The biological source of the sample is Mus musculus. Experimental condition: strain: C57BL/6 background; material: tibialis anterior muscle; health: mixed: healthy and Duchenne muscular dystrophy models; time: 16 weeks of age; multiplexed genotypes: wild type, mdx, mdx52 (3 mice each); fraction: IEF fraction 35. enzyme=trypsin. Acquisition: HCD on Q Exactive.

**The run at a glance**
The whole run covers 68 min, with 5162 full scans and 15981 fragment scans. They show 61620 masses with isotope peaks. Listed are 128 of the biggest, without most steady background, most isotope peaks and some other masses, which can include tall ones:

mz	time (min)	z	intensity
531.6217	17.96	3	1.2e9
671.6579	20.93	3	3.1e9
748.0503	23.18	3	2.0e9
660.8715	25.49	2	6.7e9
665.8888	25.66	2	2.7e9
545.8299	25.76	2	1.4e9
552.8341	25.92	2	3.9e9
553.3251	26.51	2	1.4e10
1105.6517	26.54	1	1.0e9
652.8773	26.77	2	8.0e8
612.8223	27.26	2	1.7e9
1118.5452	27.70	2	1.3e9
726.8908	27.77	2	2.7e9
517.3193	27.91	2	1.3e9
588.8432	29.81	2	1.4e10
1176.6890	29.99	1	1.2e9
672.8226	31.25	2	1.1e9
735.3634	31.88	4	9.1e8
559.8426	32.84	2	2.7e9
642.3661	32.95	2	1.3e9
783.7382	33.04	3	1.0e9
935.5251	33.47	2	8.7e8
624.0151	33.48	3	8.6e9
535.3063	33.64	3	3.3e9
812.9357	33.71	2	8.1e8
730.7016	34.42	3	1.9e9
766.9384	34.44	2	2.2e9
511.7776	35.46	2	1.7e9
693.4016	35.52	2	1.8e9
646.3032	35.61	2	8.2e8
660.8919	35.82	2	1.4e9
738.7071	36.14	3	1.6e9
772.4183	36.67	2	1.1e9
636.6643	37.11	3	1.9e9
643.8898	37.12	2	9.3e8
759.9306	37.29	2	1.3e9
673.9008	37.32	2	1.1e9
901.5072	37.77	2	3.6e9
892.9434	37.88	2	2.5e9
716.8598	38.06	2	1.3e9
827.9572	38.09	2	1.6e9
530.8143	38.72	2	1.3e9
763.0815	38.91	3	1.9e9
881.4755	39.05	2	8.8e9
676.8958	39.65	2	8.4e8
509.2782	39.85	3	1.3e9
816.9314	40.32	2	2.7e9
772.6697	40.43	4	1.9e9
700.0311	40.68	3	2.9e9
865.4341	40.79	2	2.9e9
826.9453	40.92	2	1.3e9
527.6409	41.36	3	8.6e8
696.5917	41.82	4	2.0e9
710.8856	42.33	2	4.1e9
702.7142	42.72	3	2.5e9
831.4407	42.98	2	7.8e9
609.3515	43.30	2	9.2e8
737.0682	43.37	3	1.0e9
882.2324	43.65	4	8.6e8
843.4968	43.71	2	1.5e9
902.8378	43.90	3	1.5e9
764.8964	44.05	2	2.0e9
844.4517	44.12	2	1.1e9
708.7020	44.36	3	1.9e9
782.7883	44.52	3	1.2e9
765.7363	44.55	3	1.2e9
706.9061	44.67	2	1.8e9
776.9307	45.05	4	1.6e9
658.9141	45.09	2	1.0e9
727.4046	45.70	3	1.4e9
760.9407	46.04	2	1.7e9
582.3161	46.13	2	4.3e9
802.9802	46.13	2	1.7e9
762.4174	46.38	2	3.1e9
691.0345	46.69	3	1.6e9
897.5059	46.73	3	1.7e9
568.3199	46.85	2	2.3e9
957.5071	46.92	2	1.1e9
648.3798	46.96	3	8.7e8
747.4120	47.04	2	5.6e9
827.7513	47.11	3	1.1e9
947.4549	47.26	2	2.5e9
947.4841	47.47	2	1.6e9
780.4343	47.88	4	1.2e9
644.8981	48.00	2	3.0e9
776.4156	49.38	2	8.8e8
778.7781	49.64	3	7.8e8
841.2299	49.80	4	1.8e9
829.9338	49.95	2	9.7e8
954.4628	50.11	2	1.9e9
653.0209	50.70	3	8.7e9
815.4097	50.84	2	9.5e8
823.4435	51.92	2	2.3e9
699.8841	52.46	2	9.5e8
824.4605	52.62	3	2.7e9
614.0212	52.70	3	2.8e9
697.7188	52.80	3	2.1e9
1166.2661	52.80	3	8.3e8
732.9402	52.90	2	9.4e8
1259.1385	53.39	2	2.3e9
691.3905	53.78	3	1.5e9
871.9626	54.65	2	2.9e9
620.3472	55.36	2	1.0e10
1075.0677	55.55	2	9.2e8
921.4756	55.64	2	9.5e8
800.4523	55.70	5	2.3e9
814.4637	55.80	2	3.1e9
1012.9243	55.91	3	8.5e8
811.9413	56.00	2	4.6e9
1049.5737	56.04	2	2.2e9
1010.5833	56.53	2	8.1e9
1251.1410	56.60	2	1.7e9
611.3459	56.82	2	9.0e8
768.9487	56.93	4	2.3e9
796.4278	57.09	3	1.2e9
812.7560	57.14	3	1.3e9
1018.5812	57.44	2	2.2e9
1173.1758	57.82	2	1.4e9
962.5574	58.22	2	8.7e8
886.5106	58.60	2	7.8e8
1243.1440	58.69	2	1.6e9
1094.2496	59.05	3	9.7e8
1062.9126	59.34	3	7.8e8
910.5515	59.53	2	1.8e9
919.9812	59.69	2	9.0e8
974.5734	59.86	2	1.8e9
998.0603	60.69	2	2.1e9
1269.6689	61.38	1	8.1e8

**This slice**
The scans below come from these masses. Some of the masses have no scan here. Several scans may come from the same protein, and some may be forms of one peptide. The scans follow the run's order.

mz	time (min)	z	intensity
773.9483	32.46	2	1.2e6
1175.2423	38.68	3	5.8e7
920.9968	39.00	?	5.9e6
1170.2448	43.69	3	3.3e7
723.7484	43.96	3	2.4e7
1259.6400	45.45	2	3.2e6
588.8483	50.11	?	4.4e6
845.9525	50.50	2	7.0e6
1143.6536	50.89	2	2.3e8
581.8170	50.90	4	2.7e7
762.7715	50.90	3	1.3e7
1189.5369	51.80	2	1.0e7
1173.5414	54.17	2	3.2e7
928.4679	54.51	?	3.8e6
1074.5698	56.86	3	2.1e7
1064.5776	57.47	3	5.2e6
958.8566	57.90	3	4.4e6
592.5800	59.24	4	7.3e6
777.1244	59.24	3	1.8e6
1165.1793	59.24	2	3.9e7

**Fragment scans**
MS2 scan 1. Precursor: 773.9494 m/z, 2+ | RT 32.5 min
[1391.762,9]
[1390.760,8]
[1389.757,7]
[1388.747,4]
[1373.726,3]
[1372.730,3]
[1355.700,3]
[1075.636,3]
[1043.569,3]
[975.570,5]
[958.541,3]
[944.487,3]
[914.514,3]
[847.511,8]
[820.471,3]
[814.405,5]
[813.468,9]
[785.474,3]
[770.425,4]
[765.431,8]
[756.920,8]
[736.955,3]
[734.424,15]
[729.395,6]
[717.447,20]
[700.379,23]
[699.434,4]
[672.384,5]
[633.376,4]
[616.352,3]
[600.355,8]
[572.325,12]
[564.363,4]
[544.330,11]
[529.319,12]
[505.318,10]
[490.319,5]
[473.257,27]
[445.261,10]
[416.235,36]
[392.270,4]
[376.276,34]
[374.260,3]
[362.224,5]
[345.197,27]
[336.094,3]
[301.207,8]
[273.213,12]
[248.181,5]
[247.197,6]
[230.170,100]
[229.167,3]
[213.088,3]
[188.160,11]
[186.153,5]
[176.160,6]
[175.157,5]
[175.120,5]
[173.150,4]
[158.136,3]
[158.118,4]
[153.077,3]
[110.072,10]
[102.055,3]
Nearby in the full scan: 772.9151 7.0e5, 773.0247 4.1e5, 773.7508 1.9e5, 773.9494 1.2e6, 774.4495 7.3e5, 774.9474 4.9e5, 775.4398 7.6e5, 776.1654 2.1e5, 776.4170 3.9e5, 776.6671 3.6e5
Assigned peaks:
- 230.170: cleaved tag
- 376.276: y1
- 345.197: b1
- 473.257: b2
- 700.379: b4
- 734.424: y4
- 572.325: b3
- 544.330: a3
- 505.318: y2
- 445.261: a2
- 813.468: b5
- 765.431: precursor-NH3++
- 847.511: y5
- 672.384: a4
- 975.570: y6
- 633.376: y3
- 958.541: y6-NH3
- 785.474: a5
- 914.514: b6
- 616.352: y3-NH3
- 102.055: immonium E
Best match: [TMT6plex]-DQVQITQEK[TMT6plex]
Confidence: very strong
Competing matches: none in contention
Source protein: Titin (Ttn, A2ASS6)

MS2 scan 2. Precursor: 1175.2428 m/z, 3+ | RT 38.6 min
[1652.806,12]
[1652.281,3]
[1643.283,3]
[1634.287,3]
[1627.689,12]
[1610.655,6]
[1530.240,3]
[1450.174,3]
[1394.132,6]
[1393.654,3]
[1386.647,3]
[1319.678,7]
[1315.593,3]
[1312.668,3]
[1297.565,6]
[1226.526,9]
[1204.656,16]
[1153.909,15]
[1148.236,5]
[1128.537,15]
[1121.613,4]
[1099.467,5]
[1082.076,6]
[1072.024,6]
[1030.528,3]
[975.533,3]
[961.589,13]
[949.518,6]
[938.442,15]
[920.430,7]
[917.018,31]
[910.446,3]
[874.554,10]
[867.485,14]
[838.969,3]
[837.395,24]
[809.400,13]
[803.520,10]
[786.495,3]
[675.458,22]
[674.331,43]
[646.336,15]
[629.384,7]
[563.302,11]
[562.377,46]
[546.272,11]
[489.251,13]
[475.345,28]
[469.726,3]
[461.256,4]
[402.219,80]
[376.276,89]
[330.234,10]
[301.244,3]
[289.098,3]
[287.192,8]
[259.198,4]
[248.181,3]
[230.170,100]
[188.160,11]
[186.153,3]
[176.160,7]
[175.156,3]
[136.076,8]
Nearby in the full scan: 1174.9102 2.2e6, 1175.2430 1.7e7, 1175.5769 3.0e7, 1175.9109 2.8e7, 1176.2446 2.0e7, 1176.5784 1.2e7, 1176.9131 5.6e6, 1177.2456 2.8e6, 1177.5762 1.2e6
Assigned peaks:
- 230.170: cleaved tag
- 376.276: y1
- 402.219: b2
- 562.377: y3
- 674.331: b5
- 475.345: y2
- 837.395: b6
- 675.458: y4
- 1204.656: y9-CH4SO
- 1153.909: precursor-CH4SO+++
- 938.442: b7
- 1128.537: b17++
- 646.336: a5
- 809.400: a6
- 489.251: b3
- 961.589: y7
- 1627.689: b13
- 546.272: b4
- 803.520: y5
- 874.554: y6
- 1226.526: b9
- 287.192: b1
- 136.076: immonium Y
- 629.384: internal DVGK[TMT6plex]
- 920.430: b7-H2O
- 1319.678: y10-CH4SO
- 1297.565: b10
- 1610.655: b13-NH3
- 259.198: a1
- 461.256: a3
- 1121.613: y8
- 786.495: y5-NH3
- 910.446: a7
- 289.098: internal C[Carbamidomethyl]Q
Best match: [TMT6plex]-GDSGQYTC[Carbamidomethyl]QATNDVGK[TMT6plex]DM[Oxidation]C[Carbamidomethyl]SAQLSVK[TMT6plex]
Confidence: very strong
Competing matches: none in contention
Source protein: Titin (Ttn, A2ASS6)

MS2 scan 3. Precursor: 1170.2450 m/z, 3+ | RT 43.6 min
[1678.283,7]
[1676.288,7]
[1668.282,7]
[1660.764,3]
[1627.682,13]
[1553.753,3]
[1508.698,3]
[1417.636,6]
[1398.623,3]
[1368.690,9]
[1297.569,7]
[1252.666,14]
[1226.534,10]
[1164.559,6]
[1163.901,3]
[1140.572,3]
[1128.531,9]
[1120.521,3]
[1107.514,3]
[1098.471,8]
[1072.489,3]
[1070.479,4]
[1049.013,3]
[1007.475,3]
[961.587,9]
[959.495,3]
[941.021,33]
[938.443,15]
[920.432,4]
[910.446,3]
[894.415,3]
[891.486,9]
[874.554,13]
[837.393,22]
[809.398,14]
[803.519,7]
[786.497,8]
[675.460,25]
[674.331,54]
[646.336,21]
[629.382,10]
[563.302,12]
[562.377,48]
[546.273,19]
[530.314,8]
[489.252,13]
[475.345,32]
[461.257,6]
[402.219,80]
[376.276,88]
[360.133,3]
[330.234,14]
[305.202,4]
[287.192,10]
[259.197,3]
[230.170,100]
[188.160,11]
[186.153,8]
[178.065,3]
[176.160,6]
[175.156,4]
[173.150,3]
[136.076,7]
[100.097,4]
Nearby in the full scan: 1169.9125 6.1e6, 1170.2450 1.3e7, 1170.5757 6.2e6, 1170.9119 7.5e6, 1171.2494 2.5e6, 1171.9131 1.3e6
Assigned peaks:
- 230.170: cleaved tag
- 376.276: y1
- 402.219: b2
- 674.331: b5
- 562.377: y3
- 941.021: y13++
- 475.345: y2
- 675.460: y4
- 837.393: b6
- 646.336: a5
- 546.273: b4
- 938.443: b7
- 1252.666: y9
- 809.398: a6
- 489.252: b3
- 1627.682: b13
- 874.554: y6
- 1226.534: b9
- 287.192: b1
- 629.382: internal DVGK[TMT6plex]
- 1128.531: b17++
- 961.587: y7
- 891.486: y12++
- 1098.471: b8
- 786.497: y5-NH3
- 530.314: internal GK[TMT6plex]D
- 1297.569: b10
- 803.519: y5
- 136.076: immonium Y
- 461.257: a3
- 920.432: b7-H2O
- 1070.479: a8
- 910.446: a7
- 1398.623: b11
- 259.197: a1
- 360.133: internal C[Carbamidomethyl]QA
- 1553.753: y24++
- 1163.901: precursor-H2O+++
Best match: [TMT6plex]-GDSGQYTC[Carbamidomethyl]QATNDVGK[TMT6plex]DMC[Carbamidomethyl]SAQLSVK[TMT6plex] selected as M+1
Confidence: very strong
Competing matches: none in contention
Source protein: Titin (Ttn, A2ASS6)

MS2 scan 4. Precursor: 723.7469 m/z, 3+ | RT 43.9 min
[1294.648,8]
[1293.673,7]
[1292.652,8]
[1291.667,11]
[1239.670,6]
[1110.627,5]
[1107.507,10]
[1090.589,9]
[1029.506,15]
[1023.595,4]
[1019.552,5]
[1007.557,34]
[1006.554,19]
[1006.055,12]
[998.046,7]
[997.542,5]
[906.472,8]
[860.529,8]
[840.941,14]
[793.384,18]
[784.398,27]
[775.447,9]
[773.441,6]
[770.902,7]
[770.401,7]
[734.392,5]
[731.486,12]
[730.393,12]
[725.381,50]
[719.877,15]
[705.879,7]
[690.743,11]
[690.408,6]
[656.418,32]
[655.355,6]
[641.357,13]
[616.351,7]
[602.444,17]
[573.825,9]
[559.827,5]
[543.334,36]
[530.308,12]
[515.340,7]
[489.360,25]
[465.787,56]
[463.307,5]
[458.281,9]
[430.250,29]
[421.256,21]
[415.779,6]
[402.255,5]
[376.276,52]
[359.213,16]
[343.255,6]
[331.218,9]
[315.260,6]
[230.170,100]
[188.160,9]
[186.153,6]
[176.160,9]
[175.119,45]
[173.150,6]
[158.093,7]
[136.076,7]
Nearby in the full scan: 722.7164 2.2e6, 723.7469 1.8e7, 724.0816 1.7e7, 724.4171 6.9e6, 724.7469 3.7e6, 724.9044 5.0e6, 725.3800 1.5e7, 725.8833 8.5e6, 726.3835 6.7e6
Assigned peaks:
- 230.170: cleaved tag
- 465.787: b3++
- 376.276: y1
- 784.398: b8++
- 489.360: y2
- 602.444: y3
- 719.877: b7++
- 840.941: b9++
- 530.308: b4++
- 731.486: y4
- 573.825: b5++
- 458.281: b1
- 860.529: y5
- 136.076: immonium Y
- 1239.670: y8
- 655.355: b6++
- 1110.627: y7
- 1023.595: y6
Best match: [TMT6plex]-K[Succinyl]K[TMT6plex]DESYEELLK[TMT6plex]
Confidence: strong
Competing matches: none in contention
Source protein: Titin (Ttn, A2ASS6)

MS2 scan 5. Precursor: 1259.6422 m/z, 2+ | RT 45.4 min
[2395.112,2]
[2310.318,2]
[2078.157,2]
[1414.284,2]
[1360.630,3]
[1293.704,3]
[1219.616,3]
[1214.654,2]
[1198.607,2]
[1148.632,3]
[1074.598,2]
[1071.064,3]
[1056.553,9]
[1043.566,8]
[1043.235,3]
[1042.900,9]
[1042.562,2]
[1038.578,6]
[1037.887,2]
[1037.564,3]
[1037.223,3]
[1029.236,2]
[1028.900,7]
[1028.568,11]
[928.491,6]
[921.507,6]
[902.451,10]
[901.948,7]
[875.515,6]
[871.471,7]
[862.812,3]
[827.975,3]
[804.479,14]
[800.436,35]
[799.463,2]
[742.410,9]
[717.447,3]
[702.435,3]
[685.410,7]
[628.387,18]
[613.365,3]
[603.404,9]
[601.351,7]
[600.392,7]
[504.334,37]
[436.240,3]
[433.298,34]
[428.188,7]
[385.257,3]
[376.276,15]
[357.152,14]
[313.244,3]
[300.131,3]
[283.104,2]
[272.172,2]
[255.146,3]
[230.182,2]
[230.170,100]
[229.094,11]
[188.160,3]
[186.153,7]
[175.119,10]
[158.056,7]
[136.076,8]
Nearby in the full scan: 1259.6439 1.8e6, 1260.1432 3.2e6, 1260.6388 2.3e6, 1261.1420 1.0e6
Assigned peaks:
- 230.170: cleaved tag
- 504.334: y3
- 800.436: b5
- 433.298: y2
- 628.387: b3
- 376.276: y1
- 804.479: y6
- 603.404: y4
- 1056.553: b8
- 136.076: immonium Y
- 871.471: b6
- 685.410: b4
- 600.392: a3
- 875.515: y7
- 1038.578: y8
- 928.491: b7
- 717.447: y5
- 1219.616: b9
- 1198.607: y9
Best match: [TMT6plex]-VAK[Succinyl]GDAGQYTC[Carbamidomethyl]YASNVAGK[TMT6plex]
Confidence: strong
Competing matches: none in contention
Source protein: Titin (Ttn, A2ASS6)

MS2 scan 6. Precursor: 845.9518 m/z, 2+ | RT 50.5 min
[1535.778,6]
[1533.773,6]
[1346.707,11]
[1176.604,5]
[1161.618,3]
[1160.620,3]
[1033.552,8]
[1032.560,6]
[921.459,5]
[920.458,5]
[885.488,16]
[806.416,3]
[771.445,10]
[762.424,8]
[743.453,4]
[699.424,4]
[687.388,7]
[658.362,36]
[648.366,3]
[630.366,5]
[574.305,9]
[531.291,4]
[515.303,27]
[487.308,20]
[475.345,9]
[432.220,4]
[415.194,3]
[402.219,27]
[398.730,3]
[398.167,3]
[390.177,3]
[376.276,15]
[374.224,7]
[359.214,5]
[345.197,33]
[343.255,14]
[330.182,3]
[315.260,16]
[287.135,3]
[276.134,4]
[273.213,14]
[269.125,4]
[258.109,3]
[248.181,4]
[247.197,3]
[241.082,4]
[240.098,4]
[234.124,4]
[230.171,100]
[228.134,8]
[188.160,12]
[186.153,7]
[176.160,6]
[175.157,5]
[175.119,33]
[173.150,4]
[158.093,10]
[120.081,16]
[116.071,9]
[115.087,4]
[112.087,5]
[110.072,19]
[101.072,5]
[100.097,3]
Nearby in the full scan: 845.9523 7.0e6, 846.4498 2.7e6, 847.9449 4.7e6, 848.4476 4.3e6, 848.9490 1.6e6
Assigned peaks:
- 230.171: cleaved tag
- 658.362: b4
- 175.119: y1
- 345.197: b1
- 402.219: b2
- 515.303: b3
- 487.308: a3
- 120.081: immonium F
- 885.488: b6
- 1346.707: y11
- 158.093: y1-NH3
- 771.445: b5
- 228.134: internal IN
- 1033.552: y8
- 374.224: a2
- 1032.560: b7
- 921.459: y7 13C
- 920.458: y7
- 101.072: immonium Q
- 112.087: immonium R-NH3
- 630.366: a4
- 1176.604: y9
- 743.453: a5
- 276.134: internal FQ
- 531.291: y4
- 240.098: internal QE-H2O
- 432.220: y3
- 287.135: y2-NH3
- 1161.618: b8 13C
- 806.416: y6
- 1160.620: b8
- 390.177: internal NFQ
- 415.194: y3-NH3
- 258.109: internal QE
Best match: [TMT6plex]-DGIE[Methyl]INFQVQER
Confidence: strong
Competing matches: none in contention
Source protein: Titin (Ttn, A2ASS6)

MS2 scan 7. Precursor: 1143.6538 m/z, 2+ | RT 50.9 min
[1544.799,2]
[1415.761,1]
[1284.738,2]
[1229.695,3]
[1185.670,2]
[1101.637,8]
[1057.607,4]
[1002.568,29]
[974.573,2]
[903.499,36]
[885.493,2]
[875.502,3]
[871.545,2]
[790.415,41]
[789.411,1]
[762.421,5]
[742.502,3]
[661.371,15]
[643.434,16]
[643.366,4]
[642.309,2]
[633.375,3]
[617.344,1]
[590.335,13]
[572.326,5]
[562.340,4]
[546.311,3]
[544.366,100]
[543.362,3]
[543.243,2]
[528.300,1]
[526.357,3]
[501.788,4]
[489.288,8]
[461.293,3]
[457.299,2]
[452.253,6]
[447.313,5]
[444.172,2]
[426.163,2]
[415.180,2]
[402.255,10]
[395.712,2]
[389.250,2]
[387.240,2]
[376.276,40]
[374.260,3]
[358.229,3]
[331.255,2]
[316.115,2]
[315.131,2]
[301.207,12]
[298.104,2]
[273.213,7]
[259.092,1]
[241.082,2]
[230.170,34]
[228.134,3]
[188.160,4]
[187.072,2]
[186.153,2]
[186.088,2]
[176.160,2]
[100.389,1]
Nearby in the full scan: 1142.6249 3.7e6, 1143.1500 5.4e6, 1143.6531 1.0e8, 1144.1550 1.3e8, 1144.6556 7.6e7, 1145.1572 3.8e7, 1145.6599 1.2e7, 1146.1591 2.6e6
Assigned peaks:
- 544.366: y3
- 790.415: b6
- 376.276: y1
- 903.499: b7
- 230.170: cleaved tag
- 1002.568: b8
- 643.434: y4
- 661.371: b5
- 590.335: b4
- 301.207: b1
- 402.255: b2
- 1101.637: b9
- 489.288: b3
- 273.213: a1
- 447.313: y2
- 572.326: b4-H2O
- 762.421: a6
- 562.340: a4
- 1057.607: y8
- 643.366: b5-H2O
- 526.357: y3-H2O
- 633.375: a5
- 742.502: y5
- 374.260: a2
- 1229.695: b10
- 461.293: a3
- 875.502: a7
- 228.134: internal VQ
- 187.072: internal GE
- 1544.799: b13
- 415.180: internal GEEV
- 871.545: y6
- 974.573: a8
- 316.115: internal GEE
- 885.493: b7-H2O
- 1284.738: y10
- 298.104: internal GEE-H2O
- 315.131: internal QGE
- 241.082: internal EE-H2O
- 444.172: internal QGEE
- 1185.670: y9
- 186.088: internal QG
- 259.092: internal EE
- 1415.761: b12
Best match: [TMT6plex]-ATSTAELVVQGEEVVPAK[TMT6plex]
Confidence: very strong
Competing matches: none in contention
Source protein: Titin (Ttn, A2ASS6)

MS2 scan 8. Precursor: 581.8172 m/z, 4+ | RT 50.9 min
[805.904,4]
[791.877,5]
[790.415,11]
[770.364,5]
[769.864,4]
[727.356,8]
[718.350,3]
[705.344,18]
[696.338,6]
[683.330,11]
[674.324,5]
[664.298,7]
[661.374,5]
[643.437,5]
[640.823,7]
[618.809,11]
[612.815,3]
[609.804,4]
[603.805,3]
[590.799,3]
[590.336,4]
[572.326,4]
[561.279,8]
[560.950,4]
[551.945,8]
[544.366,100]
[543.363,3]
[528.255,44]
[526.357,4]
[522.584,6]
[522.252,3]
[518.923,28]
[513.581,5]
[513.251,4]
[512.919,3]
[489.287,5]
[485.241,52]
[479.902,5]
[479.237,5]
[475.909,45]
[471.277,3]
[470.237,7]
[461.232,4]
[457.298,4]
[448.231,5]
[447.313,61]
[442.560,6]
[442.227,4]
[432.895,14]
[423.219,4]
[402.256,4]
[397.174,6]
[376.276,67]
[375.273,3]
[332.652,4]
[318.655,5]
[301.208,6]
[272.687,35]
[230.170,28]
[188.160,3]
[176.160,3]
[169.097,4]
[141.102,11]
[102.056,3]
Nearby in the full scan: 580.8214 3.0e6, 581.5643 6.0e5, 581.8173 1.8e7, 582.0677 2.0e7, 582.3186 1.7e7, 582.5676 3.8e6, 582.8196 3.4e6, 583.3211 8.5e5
Against scan 7, this peptide measures about 37.95 Da heavier. Recurring here: that scan's b3, b4, b5, b6, y1, y2, y3 and y4.
Assigned peaks:
- 544.366: y3
- 376.276: y1
- 447.313: y2
- 272.687: y3++
- 230.170: cleaved tag
- 790.415: b6
- 141.102: internal PA-CO
- 301.208: b1
- 661.374: b5
- 643.437: y4
- 489.287: b3
- 402.256: b2
- 590.336: b4
- 169.097: internal PA
- 572.326: b4-H2O
- 526.357: y3-H2O
- 471.277: b3-H2O
- 102.056: immonium E
- 603.805: y9-NH3++
Best match: [TMT6plex]-ATSTAELVVQGEEVVPAK[TMT6plex] and a calcium ion in place of two protons (+37.947 Da), position not fixed by the fragments
Confidence: strong
Competing matches: none in contention
Source protein: Titin (Ttn, A2ASS6)

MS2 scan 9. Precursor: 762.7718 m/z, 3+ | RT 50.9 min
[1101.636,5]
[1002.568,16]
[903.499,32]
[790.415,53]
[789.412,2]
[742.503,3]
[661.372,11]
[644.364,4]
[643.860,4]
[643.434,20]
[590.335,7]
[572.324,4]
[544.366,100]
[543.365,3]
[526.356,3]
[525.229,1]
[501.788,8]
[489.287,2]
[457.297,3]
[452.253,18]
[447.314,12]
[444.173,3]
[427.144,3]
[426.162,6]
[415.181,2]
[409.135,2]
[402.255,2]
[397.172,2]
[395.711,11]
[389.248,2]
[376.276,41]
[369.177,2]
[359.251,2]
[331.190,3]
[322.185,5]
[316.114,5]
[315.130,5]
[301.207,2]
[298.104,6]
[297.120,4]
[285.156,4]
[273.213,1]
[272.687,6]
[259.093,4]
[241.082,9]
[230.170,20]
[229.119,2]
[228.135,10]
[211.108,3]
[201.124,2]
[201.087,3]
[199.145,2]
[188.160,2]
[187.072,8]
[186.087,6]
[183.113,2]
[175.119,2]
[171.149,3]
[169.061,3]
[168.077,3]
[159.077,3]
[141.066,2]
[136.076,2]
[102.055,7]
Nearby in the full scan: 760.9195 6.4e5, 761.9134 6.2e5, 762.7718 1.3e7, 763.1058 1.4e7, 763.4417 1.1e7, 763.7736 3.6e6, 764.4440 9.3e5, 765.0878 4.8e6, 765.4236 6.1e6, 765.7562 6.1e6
The same neutral mass as scan 7, at another charge and at about the same time. Shared peaks include that scan's b7, b8, b9, y1, y2, y3, y4 and y5.
Assigned peaks:
- 544.366: y3
- 790.415: b6
- 376.276: y1
- 903.499: b7
- 230.170: cleaved tag
- 643.434: y4
- 1002.568: b8
- 447.314: y2
- 661.372: b5
- 228.135: internal VQ
- 241.082: internal EE-H2O
- 187.072: internal GE
- 102.055: immonium E
- 590.335: b4
- 298.104: internal GEE-H2O
- 272.687: y3++
- 186.087: internal QG
- 315.130: internal QGE
- 316.114: internal GEE
- 1101.636: b9
- 259.093: internal EE
- 285.156: internal VQG
- 572.324: b4-H2O
- 297.120: internal QGE-H2O
- 742.503: y5
- 444.173: internal QGEE
- 169.061: internal GE-H2O
- 171.149: internal VV-CO
- 201.087: internal AE
- 211.108: internal EV-H2O
- 526.356: y3-H2O
- 159.077: internal GE-CO
- 201.124: internal EV-CO
- 199.145: internal VV
- 489.287: b3
- 229.119: internal EV
- 301.207: b1
- 402.255: b2
- 415.181: internal GEEV
- 359.251: y1-NH3
- 273.213: a1
Best match: [TMT6plex]-ATSTAELVVQGEEVVPAK[TMT6plex]
Confidence: very strong
Competing matches: none in contention
Source protein: Titin (Ttn, A2ASS6)

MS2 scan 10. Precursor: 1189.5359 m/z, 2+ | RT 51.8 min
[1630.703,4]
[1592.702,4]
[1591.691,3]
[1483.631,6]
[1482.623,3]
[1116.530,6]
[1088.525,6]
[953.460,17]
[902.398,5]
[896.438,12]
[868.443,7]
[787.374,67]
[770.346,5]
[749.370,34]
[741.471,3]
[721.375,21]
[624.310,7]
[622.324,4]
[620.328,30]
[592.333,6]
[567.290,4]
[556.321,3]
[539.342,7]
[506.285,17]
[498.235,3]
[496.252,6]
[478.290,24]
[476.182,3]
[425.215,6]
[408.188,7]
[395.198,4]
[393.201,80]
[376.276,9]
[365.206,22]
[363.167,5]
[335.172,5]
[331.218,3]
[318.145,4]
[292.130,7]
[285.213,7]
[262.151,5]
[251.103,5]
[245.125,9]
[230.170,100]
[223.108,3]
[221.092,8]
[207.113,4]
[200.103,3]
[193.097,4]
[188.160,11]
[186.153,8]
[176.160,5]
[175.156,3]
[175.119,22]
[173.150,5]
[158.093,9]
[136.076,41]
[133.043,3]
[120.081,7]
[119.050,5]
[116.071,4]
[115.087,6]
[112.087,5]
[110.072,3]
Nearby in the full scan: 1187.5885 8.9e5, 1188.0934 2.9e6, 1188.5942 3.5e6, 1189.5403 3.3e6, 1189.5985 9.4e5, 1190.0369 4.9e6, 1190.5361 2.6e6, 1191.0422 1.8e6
Assigned peaks:
- 230.170: cleaved tag
- 393.201: b1
- 787.374: y7
- 136.076: immonium Y
- 749.370: b4
- 620.328: b3
- 478.290: a2
- 365.206: a1
- 175.119: y1
- 721.375: a4
- 953.460: b6
- 506.285: b2
- 896.438: b5
- 158.093: y1-NH3
- 245.125: y2-NH3
- 221.092: internal GY
- 120.081: immonium F
- 868.443: a5
- 408.188: y3-NH3
- 292.130: internal YGA
- 624.310: y6
- 592.333: a3
- 425.215: y3
- 1116.530: b7
- 1483.631: y13 13C
- 1088.525: a7
- 496.252: y4
- 262.151: y2
- 251.103: internal YS
- 770.346: y7-NH3
- 363.167: internal YGAA
- 112.087: immonium R-NH3
- 902.398: y8
- 193.097: internal GY-CO
- 1592.702: b11 13C
- 567.290: y5
- 1482.623: y13
- 1591.691: b11
- 476.182: internal C[Carbamidomethyl]SLD
- 200.103: internal GAA
- 223.108: internal YS-CO
- 133.043: immonium C(cam)
Best match: [TMT6plex]-M[Dioxidation]INEFGYC[Carbamidomethyl]SLDYGAAYSR
Confidence: strong
Competing matches: none in contention
Source protein: Titin (Ttn, A2ASS6)

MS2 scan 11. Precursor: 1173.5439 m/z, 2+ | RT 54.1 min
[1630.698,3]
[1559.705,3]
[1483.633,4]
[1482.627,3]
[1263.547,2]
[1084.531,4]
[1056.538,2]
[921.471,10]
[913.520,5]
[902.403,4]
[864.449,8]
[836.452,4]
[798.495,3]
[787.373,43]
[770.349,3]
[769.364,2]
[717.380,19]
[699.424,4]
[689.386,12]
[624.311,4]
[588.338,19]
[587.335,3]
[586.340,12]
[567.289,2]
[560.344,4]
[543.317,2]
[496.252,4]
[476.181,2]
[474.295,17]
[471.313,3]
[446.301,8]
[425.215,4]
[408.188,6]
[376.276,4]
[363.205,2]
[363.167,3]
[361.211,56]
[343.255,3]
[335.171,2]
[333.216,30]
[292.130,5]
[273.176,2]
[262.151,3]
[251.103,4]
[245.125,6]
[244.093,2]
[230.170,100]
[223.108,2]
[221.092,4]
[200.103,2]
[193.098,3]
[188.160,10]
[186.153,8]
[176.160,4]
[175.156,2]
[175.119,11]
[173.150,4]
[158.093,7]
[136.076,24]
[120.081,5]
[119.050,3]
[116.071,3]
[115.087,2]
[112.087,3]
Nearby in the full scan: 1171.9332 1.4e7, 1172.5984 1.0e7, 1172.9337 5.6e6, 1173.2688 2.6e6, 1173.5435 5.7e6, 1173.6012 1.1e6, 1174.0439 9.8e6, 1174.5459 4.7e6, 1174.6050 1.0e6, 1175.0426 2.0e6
Relative to scan 10, the neutral mass is about 31.98 Da lighter. Recurring here: scan 10's y2, y3, y4, y5, y6, y7, y8 and y13. Shifted by that mass: that scan's b1 to 361.211, b2 to 474.295, b3 to 588.338, b4 to 717.380, b5 to 864.449.
Assigned peaks:
- 230.170: cleaved tag
- 361.211: b1
- 787.373: y7
- 333.216: a1
- 136.076: immonium Y
- 588.338: b3
- 717.380: b4
- 474.295: b2
- 689.386: a4
- 175.119: y1
- 921.471: b6
- 446.301: a2
- 864.449: b5
- 158.093: y1-NH3
- 245.125: y2-NH3
- 408.188: y3-NH3
- 292.130: internal YGA
- 120.081: immonium F
- 496.252: y4
- 836.452: a5
- 221.092: internal GY
- 624.311: y6
- 1483.633: y13 13C
- 902.403: y8
- 251.103: internal YS
- 1084.531: b7
- 560.344: a3
- 425.215: y3
- 262.151: y2
- 363.167: internal YGAA
- 770.349: y7-NH3
- 1482.627: y13
- 1559.705: b11
- 112.087: immonium R-NH3
- 193.098: internal GY-CO
- 769.364: y7-H2O
- 1056.538: a7
- 476.181: internal C[Carbamidomethyl]SLD
- 200.103: internal GAA
- 244.093: internal NE
- 223.108: internal YS-CO
- 567.289: y5
Best match: [TMT6plex]-MINEFGYC[Carbamidomethyl]SLDYGAAYSR
Confidence: very strong
Competing matches: none in contention
Source protein: Titin (Ttn, A2ASS6)

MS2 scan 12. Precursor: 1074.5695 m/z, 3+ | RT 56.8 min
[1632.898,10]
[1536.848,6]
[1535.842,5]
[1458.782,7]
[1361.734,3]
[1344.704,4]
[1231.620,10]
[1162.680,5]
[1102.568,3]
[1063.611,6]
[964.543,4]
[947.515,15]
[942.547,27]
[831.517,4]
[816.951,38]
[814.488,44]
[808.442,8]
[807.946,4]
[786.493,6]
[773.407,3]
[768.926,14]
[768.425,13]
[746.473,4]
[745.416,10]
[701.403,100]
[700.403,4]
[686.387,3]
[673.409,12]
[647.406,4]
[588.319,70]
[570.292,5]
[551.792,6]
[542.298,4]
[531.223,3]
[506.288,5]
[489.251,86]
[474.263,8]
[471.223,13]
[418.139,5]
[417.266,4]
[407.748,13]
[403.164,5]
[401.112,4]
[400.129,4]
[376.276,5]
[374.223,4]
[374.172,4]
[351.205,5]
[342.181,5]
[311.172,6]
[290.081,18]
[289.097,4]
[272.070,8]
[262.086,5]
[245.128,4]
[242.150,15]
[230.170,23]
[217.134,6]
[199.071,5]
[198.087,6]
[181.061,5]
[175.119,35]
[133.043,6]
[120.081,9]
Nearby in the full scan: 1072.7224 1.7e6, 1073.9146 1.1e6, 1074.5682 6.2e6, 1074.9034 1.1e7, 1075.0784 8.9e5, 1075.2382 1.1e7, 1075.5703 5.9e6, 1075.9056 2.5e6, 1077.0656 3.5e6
Assigned peaks:
- 701.403: b5
- 489.251: b3
- 588.319: b4
- 814.488: b6
- 816.951: y11++
- 175.119: y1
- 942.547: b7
- 230.170: cleaved tag
- 290.081: internal C[Carbamidomethyl]E
- 947.515: y5-NH3
- 242.150: internal LQ
- 768.926: y10++ 13C
- 471.223: internal PPFE
- 768.425: y10++
- 673.409: a5
- 1231.620: b9
- 1632.898: y11
- 120.081: immonium F
- 272.070: internal C[Carbamidomethyl]E-H2O
- 474.263: y5-NH3++
- 808.442: y11-NH3++
- 1536.848: y10 13C
- 1063.611: y6
- 133.043: immonium C(cam)
- 786.493: a6
- 217.134: internal PF-CO
- 418.139: internal QC[Carbamidomethyl]E
- 1535.842: y10
- 403.164: internal C[Carbamidomethyl]EI
- 1162.680: y7
- 262.086: internal C[Carbamidomethyl]E-CO
- 342.181: internal PPF
- 570.292: internal PPFEV
- 245.128: internal PF
- 374.172: internal PFE
- 374.223: b2
- 1344.704: b10
- 289.097: internal QC[Carbamidomethyl]
- 964.543: y5
- 647.406: y3
- 807.946: y11-H2O++
- 746.473: y4
- 400.129: internal QC[Carbamidomethyl]E-H2O
- 531.223: internal LQC[Carbamidomethyl]E
- 1102.568: b8
Best match: [TMT6plex]-GSDVILQC[Carbamidomethyl]EISGTPPFEVVW[Dioxidation]VK[TMT6plex]DR
Confidence: strong
Competing matches: none in contention
Source protein: Titin (Ttn, A2ASS6)

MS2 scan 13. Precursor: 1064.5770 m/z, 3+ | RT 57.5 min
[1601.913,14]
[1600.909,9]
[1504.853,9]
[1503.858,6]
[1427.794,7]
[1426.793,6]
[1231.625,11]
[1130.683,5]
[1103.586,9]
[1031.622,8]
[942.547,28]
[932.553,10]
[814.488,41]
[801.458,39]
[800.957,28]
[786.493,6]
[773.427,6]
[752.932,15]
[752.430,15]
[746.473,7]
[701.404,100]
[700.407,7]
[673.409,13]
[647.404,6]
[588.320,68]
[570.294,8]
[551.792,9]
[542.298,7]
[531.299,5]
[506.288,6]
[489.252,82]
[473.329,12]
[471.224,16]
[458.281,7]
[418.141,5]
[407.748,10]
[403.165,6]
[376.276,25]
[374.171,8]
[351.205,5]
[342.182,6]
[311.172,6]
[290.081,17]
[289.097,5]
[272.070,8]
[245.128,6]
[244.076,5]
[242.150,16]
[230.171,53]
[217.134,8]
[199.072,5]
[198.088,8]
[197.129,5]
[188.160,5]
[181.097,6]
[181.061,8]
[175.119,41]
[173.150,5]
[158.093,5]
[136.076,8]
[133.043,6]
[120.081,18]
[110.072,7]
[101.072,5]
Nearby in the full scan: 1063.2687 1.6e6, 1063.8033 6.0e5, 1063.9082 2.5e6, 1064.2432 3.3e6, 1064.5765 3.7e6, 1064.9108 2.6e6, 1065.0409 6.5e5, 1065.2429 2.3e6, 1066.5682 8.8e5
Assigned peaks:
- 701.404: b5
- 489.252: b3
- 588.320: b4
- 230.171: cleaved tag
- 814.488: b6
- 175.119: y1
- 801.458: y11++ 13C
- 942.547: b7
- 800.957: y11++
- 120.081: immonium F
- 290.081: internal C[Carbamidomethyl]E
- 471.224: internal PPFE
- 242.150: internal LQ
- 752.932: y10++ 13C
- 752.430: y10++
- 1601.913: y11 13C
- 673.409: a5
- 1231.625: b9
- 932.553: y5
- 1504.853: y10 13C
- 1600.909: y11
- 374.171: internal PFE
- 570.294: internal PPFEV
- 1031.622: y6
- 217.134: internal PF-CO
- 272.070: internal C[Carbamidomethyl]E-H2O
- 746.473: y4
- 403.165: internal C[Carbamidomethyl]EI
- 133.043: immonium C(cam)
- 786.493: a6
- 245.128: internal PF
- 647.404: y3
- 342.182: internal PPF
- 1503.858: y10
- 1130.683: y7
- 289.097: internal QC[Carbamidomethyl]
- 418.141: internal QC[Carbamidomethyl]E
- 101.072: immonium Q
- 158.093: y1-NH3
Best match: [TMT6plex]-GSDVILQC[Carbamidomethyl]EISGTPPFEVVWVK[TMT6plex]DR selected as M+2
Confidence: very strong
Competing matches: none in contention
Source protein: Titin (Ttn, A2ASS6)

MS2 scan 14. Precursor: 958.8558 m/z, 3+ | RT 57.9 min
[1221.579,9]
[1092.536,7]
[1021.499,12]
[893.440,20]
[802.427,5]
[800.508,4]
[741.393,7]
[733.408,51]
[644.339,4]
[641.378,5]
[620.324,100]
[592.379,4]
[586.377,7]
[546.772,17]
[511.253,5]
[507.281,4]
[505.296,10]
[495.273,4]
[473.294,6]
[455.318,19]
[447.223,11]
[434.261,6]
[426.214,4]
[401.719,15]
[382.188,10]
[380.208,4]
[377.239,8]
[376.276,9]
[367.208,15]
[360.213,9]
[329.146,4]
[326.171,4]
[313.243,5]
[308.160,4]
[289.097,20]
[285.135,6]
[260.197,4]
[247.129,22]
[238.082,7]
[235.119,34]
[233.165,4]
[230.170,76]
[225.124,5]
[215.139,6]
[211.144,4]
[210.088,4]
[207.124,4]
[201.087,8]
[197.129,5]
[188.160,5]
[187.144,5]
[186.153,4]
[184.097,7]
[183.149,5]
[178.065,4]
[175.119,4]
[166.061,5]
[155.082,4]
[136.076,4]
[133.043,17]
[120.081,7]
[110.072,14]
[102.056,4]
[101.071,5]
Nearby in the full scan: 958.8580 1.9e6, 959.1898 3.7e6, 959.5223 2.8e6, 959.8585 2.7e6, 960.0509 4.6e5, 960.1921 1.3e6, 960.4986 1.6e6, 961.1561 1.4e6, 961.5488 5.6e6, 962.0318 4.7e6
Assigned peaks:
- 620.324: b4
- 230.170: cleaved tag
- 733.408: b5
- 893.440: b6
- 133.043: immonium C(cam)
- 110.072: immonium H
- 1021.499: b7
- 382.188: internal PHF
- 505.296: b3
- 1221.579: b9
- 376.276: y1
- 377.239: b1
- 1092.536: b8
- 120.081: immonium F
- 434.261: b2
- 101.071: immonium Q
- 495.273: internal PHFI
- 329.146: internal QAE
- 102.056: immonium E
Best match: [TMT6plex]-FGADIC[Carbamidomethyl]QAELTIIDK[Succinyl]PHFIK[TMT6plex]
Confidence: weak
Competing matches: none in contention
Source protein: Titin (Ttn, A2ASS6), if the peptide is right

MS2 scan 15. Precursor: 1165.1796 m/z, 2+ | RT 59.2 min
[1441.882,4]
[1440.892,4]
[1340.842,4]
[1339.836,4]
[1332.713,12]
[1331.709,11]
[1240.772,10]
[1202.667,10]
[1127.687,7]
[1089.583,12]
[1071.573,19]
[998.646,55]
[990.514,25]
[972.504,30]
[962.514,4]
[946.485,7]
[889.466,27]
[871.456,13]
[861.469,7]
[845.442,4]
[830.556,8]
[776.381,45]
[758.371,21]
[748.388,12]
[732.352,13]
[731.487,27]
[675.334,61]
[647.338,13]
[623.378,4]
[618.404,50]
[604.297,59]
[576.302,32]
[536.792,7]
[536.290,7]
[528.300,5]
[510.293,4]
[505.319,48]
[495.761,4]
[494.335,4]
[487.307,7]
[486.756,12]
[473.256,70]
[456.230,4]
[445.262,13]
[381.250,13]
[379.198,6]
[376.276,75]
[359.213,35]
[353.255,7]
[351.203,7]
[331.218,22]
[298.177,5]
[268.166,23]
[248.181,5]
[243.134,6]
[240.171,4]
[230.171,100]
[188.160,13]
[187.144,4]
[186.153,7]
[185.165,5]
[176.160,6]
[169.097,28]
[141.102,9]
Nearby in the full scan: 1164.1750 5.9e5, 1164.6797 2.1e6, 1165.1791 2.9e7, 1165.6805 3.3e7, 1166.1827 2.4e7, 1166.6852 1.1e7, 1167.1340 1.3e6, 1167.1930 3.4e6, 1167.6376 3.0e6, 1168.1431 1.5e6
Assigned peaks:
- 230.171: cleaved tag
- 376.276: y1
- 473.256: b2
- 675.334: b4
- 604.297: b3
- 998.646: y7
- 618.404: y3
- 505.319: y2
- 776.381: b5
- 359.213: b1
- 576.302: a3
- 972.504: b7-H2O
- 169.097: internal PA
- 889.466: b6
- 731.487: y4
- 990.514: b7
- 268.166: internal PAV
- 331.218: a1
- 758.371: b5-H2O
- 1071.573: b8-H2O
- 445.262: a2
- 647.338: a4
- 871.456: b6-H2O
- 381.250: internal PAVI
- 1332.713: b10 13C
- 1089.583: b8
- 748.388: a5
- 1331.709: b10
- 1240.772: y9
- 1202.667: b9
- 141.102: internal PA-CO
- 830.556: y5
- 861.469: a6
- 1127.687: y8
- 487.307: y2-H2O
- 243.134: internal LE
- 1340.842: y10 13C
- 623.378: internal PAVIIE
- 1339.836: y10
- 456.230: b2-NH3
- 1440.892: y11
- 962.514: a7
- 494.335: internal PAVII
Best match: [TMT6plex]-ENMATLTVLEPAVIIEK[TMT6plex]
Confidence: very strong
Competing matches: none in contention
Source protein: Titin (Ttn, A2ASS6)

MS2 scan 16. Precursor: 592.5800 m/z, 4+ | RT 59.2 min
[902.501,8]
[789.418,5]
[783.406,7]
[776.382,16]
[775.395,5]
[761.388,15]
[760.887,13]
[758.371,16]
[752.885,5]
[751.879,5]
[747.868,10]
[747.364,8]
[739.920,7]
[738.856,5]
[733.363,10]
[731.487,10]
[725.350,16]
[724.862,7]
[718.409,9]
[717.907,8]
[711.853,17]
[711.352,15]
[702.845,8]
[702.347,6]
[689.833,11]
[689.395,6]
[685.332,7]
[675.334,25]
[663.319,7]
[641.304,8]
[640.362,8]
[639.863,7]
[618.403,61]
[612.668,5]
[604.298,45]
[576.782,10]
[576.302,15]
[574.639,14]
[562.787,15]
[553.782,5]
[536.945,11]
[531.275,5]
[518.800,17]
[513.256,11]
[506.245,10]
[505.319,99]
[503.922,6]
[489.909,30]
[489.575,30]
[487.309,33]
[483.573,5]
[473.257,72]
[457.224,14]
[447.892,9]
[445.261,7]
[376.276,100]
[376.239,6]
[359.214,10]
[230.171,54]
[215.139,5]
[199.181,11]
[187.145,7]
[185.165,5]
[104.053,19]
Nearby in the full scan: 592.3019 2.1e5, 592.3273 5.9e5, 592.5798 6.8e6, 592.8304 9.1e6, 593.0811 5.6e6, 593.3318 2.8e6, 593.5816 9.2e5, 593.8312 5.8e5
Compared with scan 15, the neutral mass is about 37.95 Da heavier. Shared peaks include scan 15's b2, b3, b4, b5, y1, y2, y3 and y4.
Assigned peaks:
- 376.276: y1
- 505.319: y2
- 473.257: b2
- 618.403: y3
- 230.171: cleaved tag
- 604.298: b3
- 487.309: y2-H2O
- 675.334: b4
- 104.053: immonium M
- 776.382: b5
- 758.371: b5-H2O
- 576.302: a3
- 731.487: y4
- 359.214: b1
- 640.362: y9++ 13C
- 187.145: internal TL-CO
- 445.261: a2
- 739.920: y11++
- 639.863: y9++
- 689.395: y10++
- 215.139: internal TL
Best match: [TMT6plex]-ENMATLTVLEPAVIIEK[TMT6plex] plus a calcium ion in place of two protons (+37.947 Da), site not determined
Confidence: strong
Competing matches: none in contention
Source protein: Titin (Ttn, A2ASS6)

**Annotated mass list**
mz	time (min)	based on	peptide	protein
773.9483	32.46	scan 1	[TMT6plex]-DQVQITQEK[TMT6plex]	Ttn
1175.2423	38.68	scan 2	[TMT6plex]-GDSGQYTC[Carbamidomethyl]QATNDVGK[TMT6plex]DM[Oxidation]C[Carbamidomethyl]SAQLSVK[TMT6plex]	Ttn
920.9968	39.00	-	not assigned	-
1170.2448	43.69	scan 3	[TMT6plex]-GDSGQYTC[Carbamidomethyl]QATNDVGK[TMT6plex]DMC[Carbamidomethyl]SAQLSVK[TMT6plex] selected as M+1	Ttn
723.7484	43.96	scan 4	[TMT6plex]-K[Succinyl]K[TMT6plex]DESYEELLK[TMT6plex]	Ttn
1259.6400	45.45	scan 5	[TMT6plex]-VAK[Succinyl]GDAGQYTC[Carbamidomethyl]YASNVAGK[TMT6plex]	Ttn
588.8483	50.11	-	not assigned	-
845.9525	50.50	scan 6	[TMT6plex]-DGIE[Methyl]INFQVQER	Ttn
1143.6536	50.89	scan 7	[TMT6plex]-ATSTAELVVQGEEVVPAK[TMT6plex]	Ttn
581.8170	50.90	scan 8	[TMT6plex]-ATSTAELVVQGEEVVPAK[TMT6plex], carrying a calcium ion in place of two protons (+37.947 Da) at an undetermined site	Ttn
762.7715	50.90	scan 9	[TMT6plex]-ATSTAELVVQGEEVVPAK[TMT6plex]	Ttn
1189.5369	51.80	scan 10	[TMT6plex]-M[Dioxidation]INEFGYC[Carbamidomethyl]SLDYGAAYSR	Ttn
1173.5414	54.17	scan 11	[TMT6plex]-MINEFGYC[Carbamidomethyl]SLDYGAAYSR	Ttn
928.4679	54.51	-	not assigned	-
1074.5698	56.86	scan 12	[TMT6plex]-GSDVILQC[Carbamidomethyl]EISGTPPFEVVW[Dioxidation]VK[TMT6plex]DR	Ttn
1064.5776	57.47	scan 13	[TMT6plex]-GSDVILQC[Carbamidomethyl]EISGTPPFEVVWVK[TMT6plex]DR selected as M+2	Ttn
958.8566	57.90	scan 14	[TMT6plex]-FGADIC[Carbamidomethyl]QAELTIIDK[Succinyl]PHFIK[TMT6plex] (uncertain)	Ttn, if the peptide is right
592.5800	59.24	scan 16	[TMT6plex]-ENMATLTVLEPAVIIEK[TMT6plex] plus a calcium ion in place of two protons (+37.947 Da), site not determined	Ttn
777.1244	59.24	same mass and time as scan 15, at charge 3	[TMT6plex]-ENMATLTVLEPAVIIEK[TMT6plex]	Ttn
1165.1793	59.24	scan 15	[TMT6plex]-ENMATLTVLEPAVIIEK[TMT6plex]	Ttn

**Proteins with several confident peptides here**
- Scans 1, 2, 3, 4, 5, 6, 7, 8, 9, 10, 11, 12, 13, 15 and 16: 9 peptides of Titin (Ttn, A2ASS6). These scans cover residues 185-202, 639-647, 1759-1776, 2028-2038, 3188-3199, 6581-6597, 7224-7249, 7360-7383 and 8162-8180 of its 35213 residues. Scan 14 may belong here too.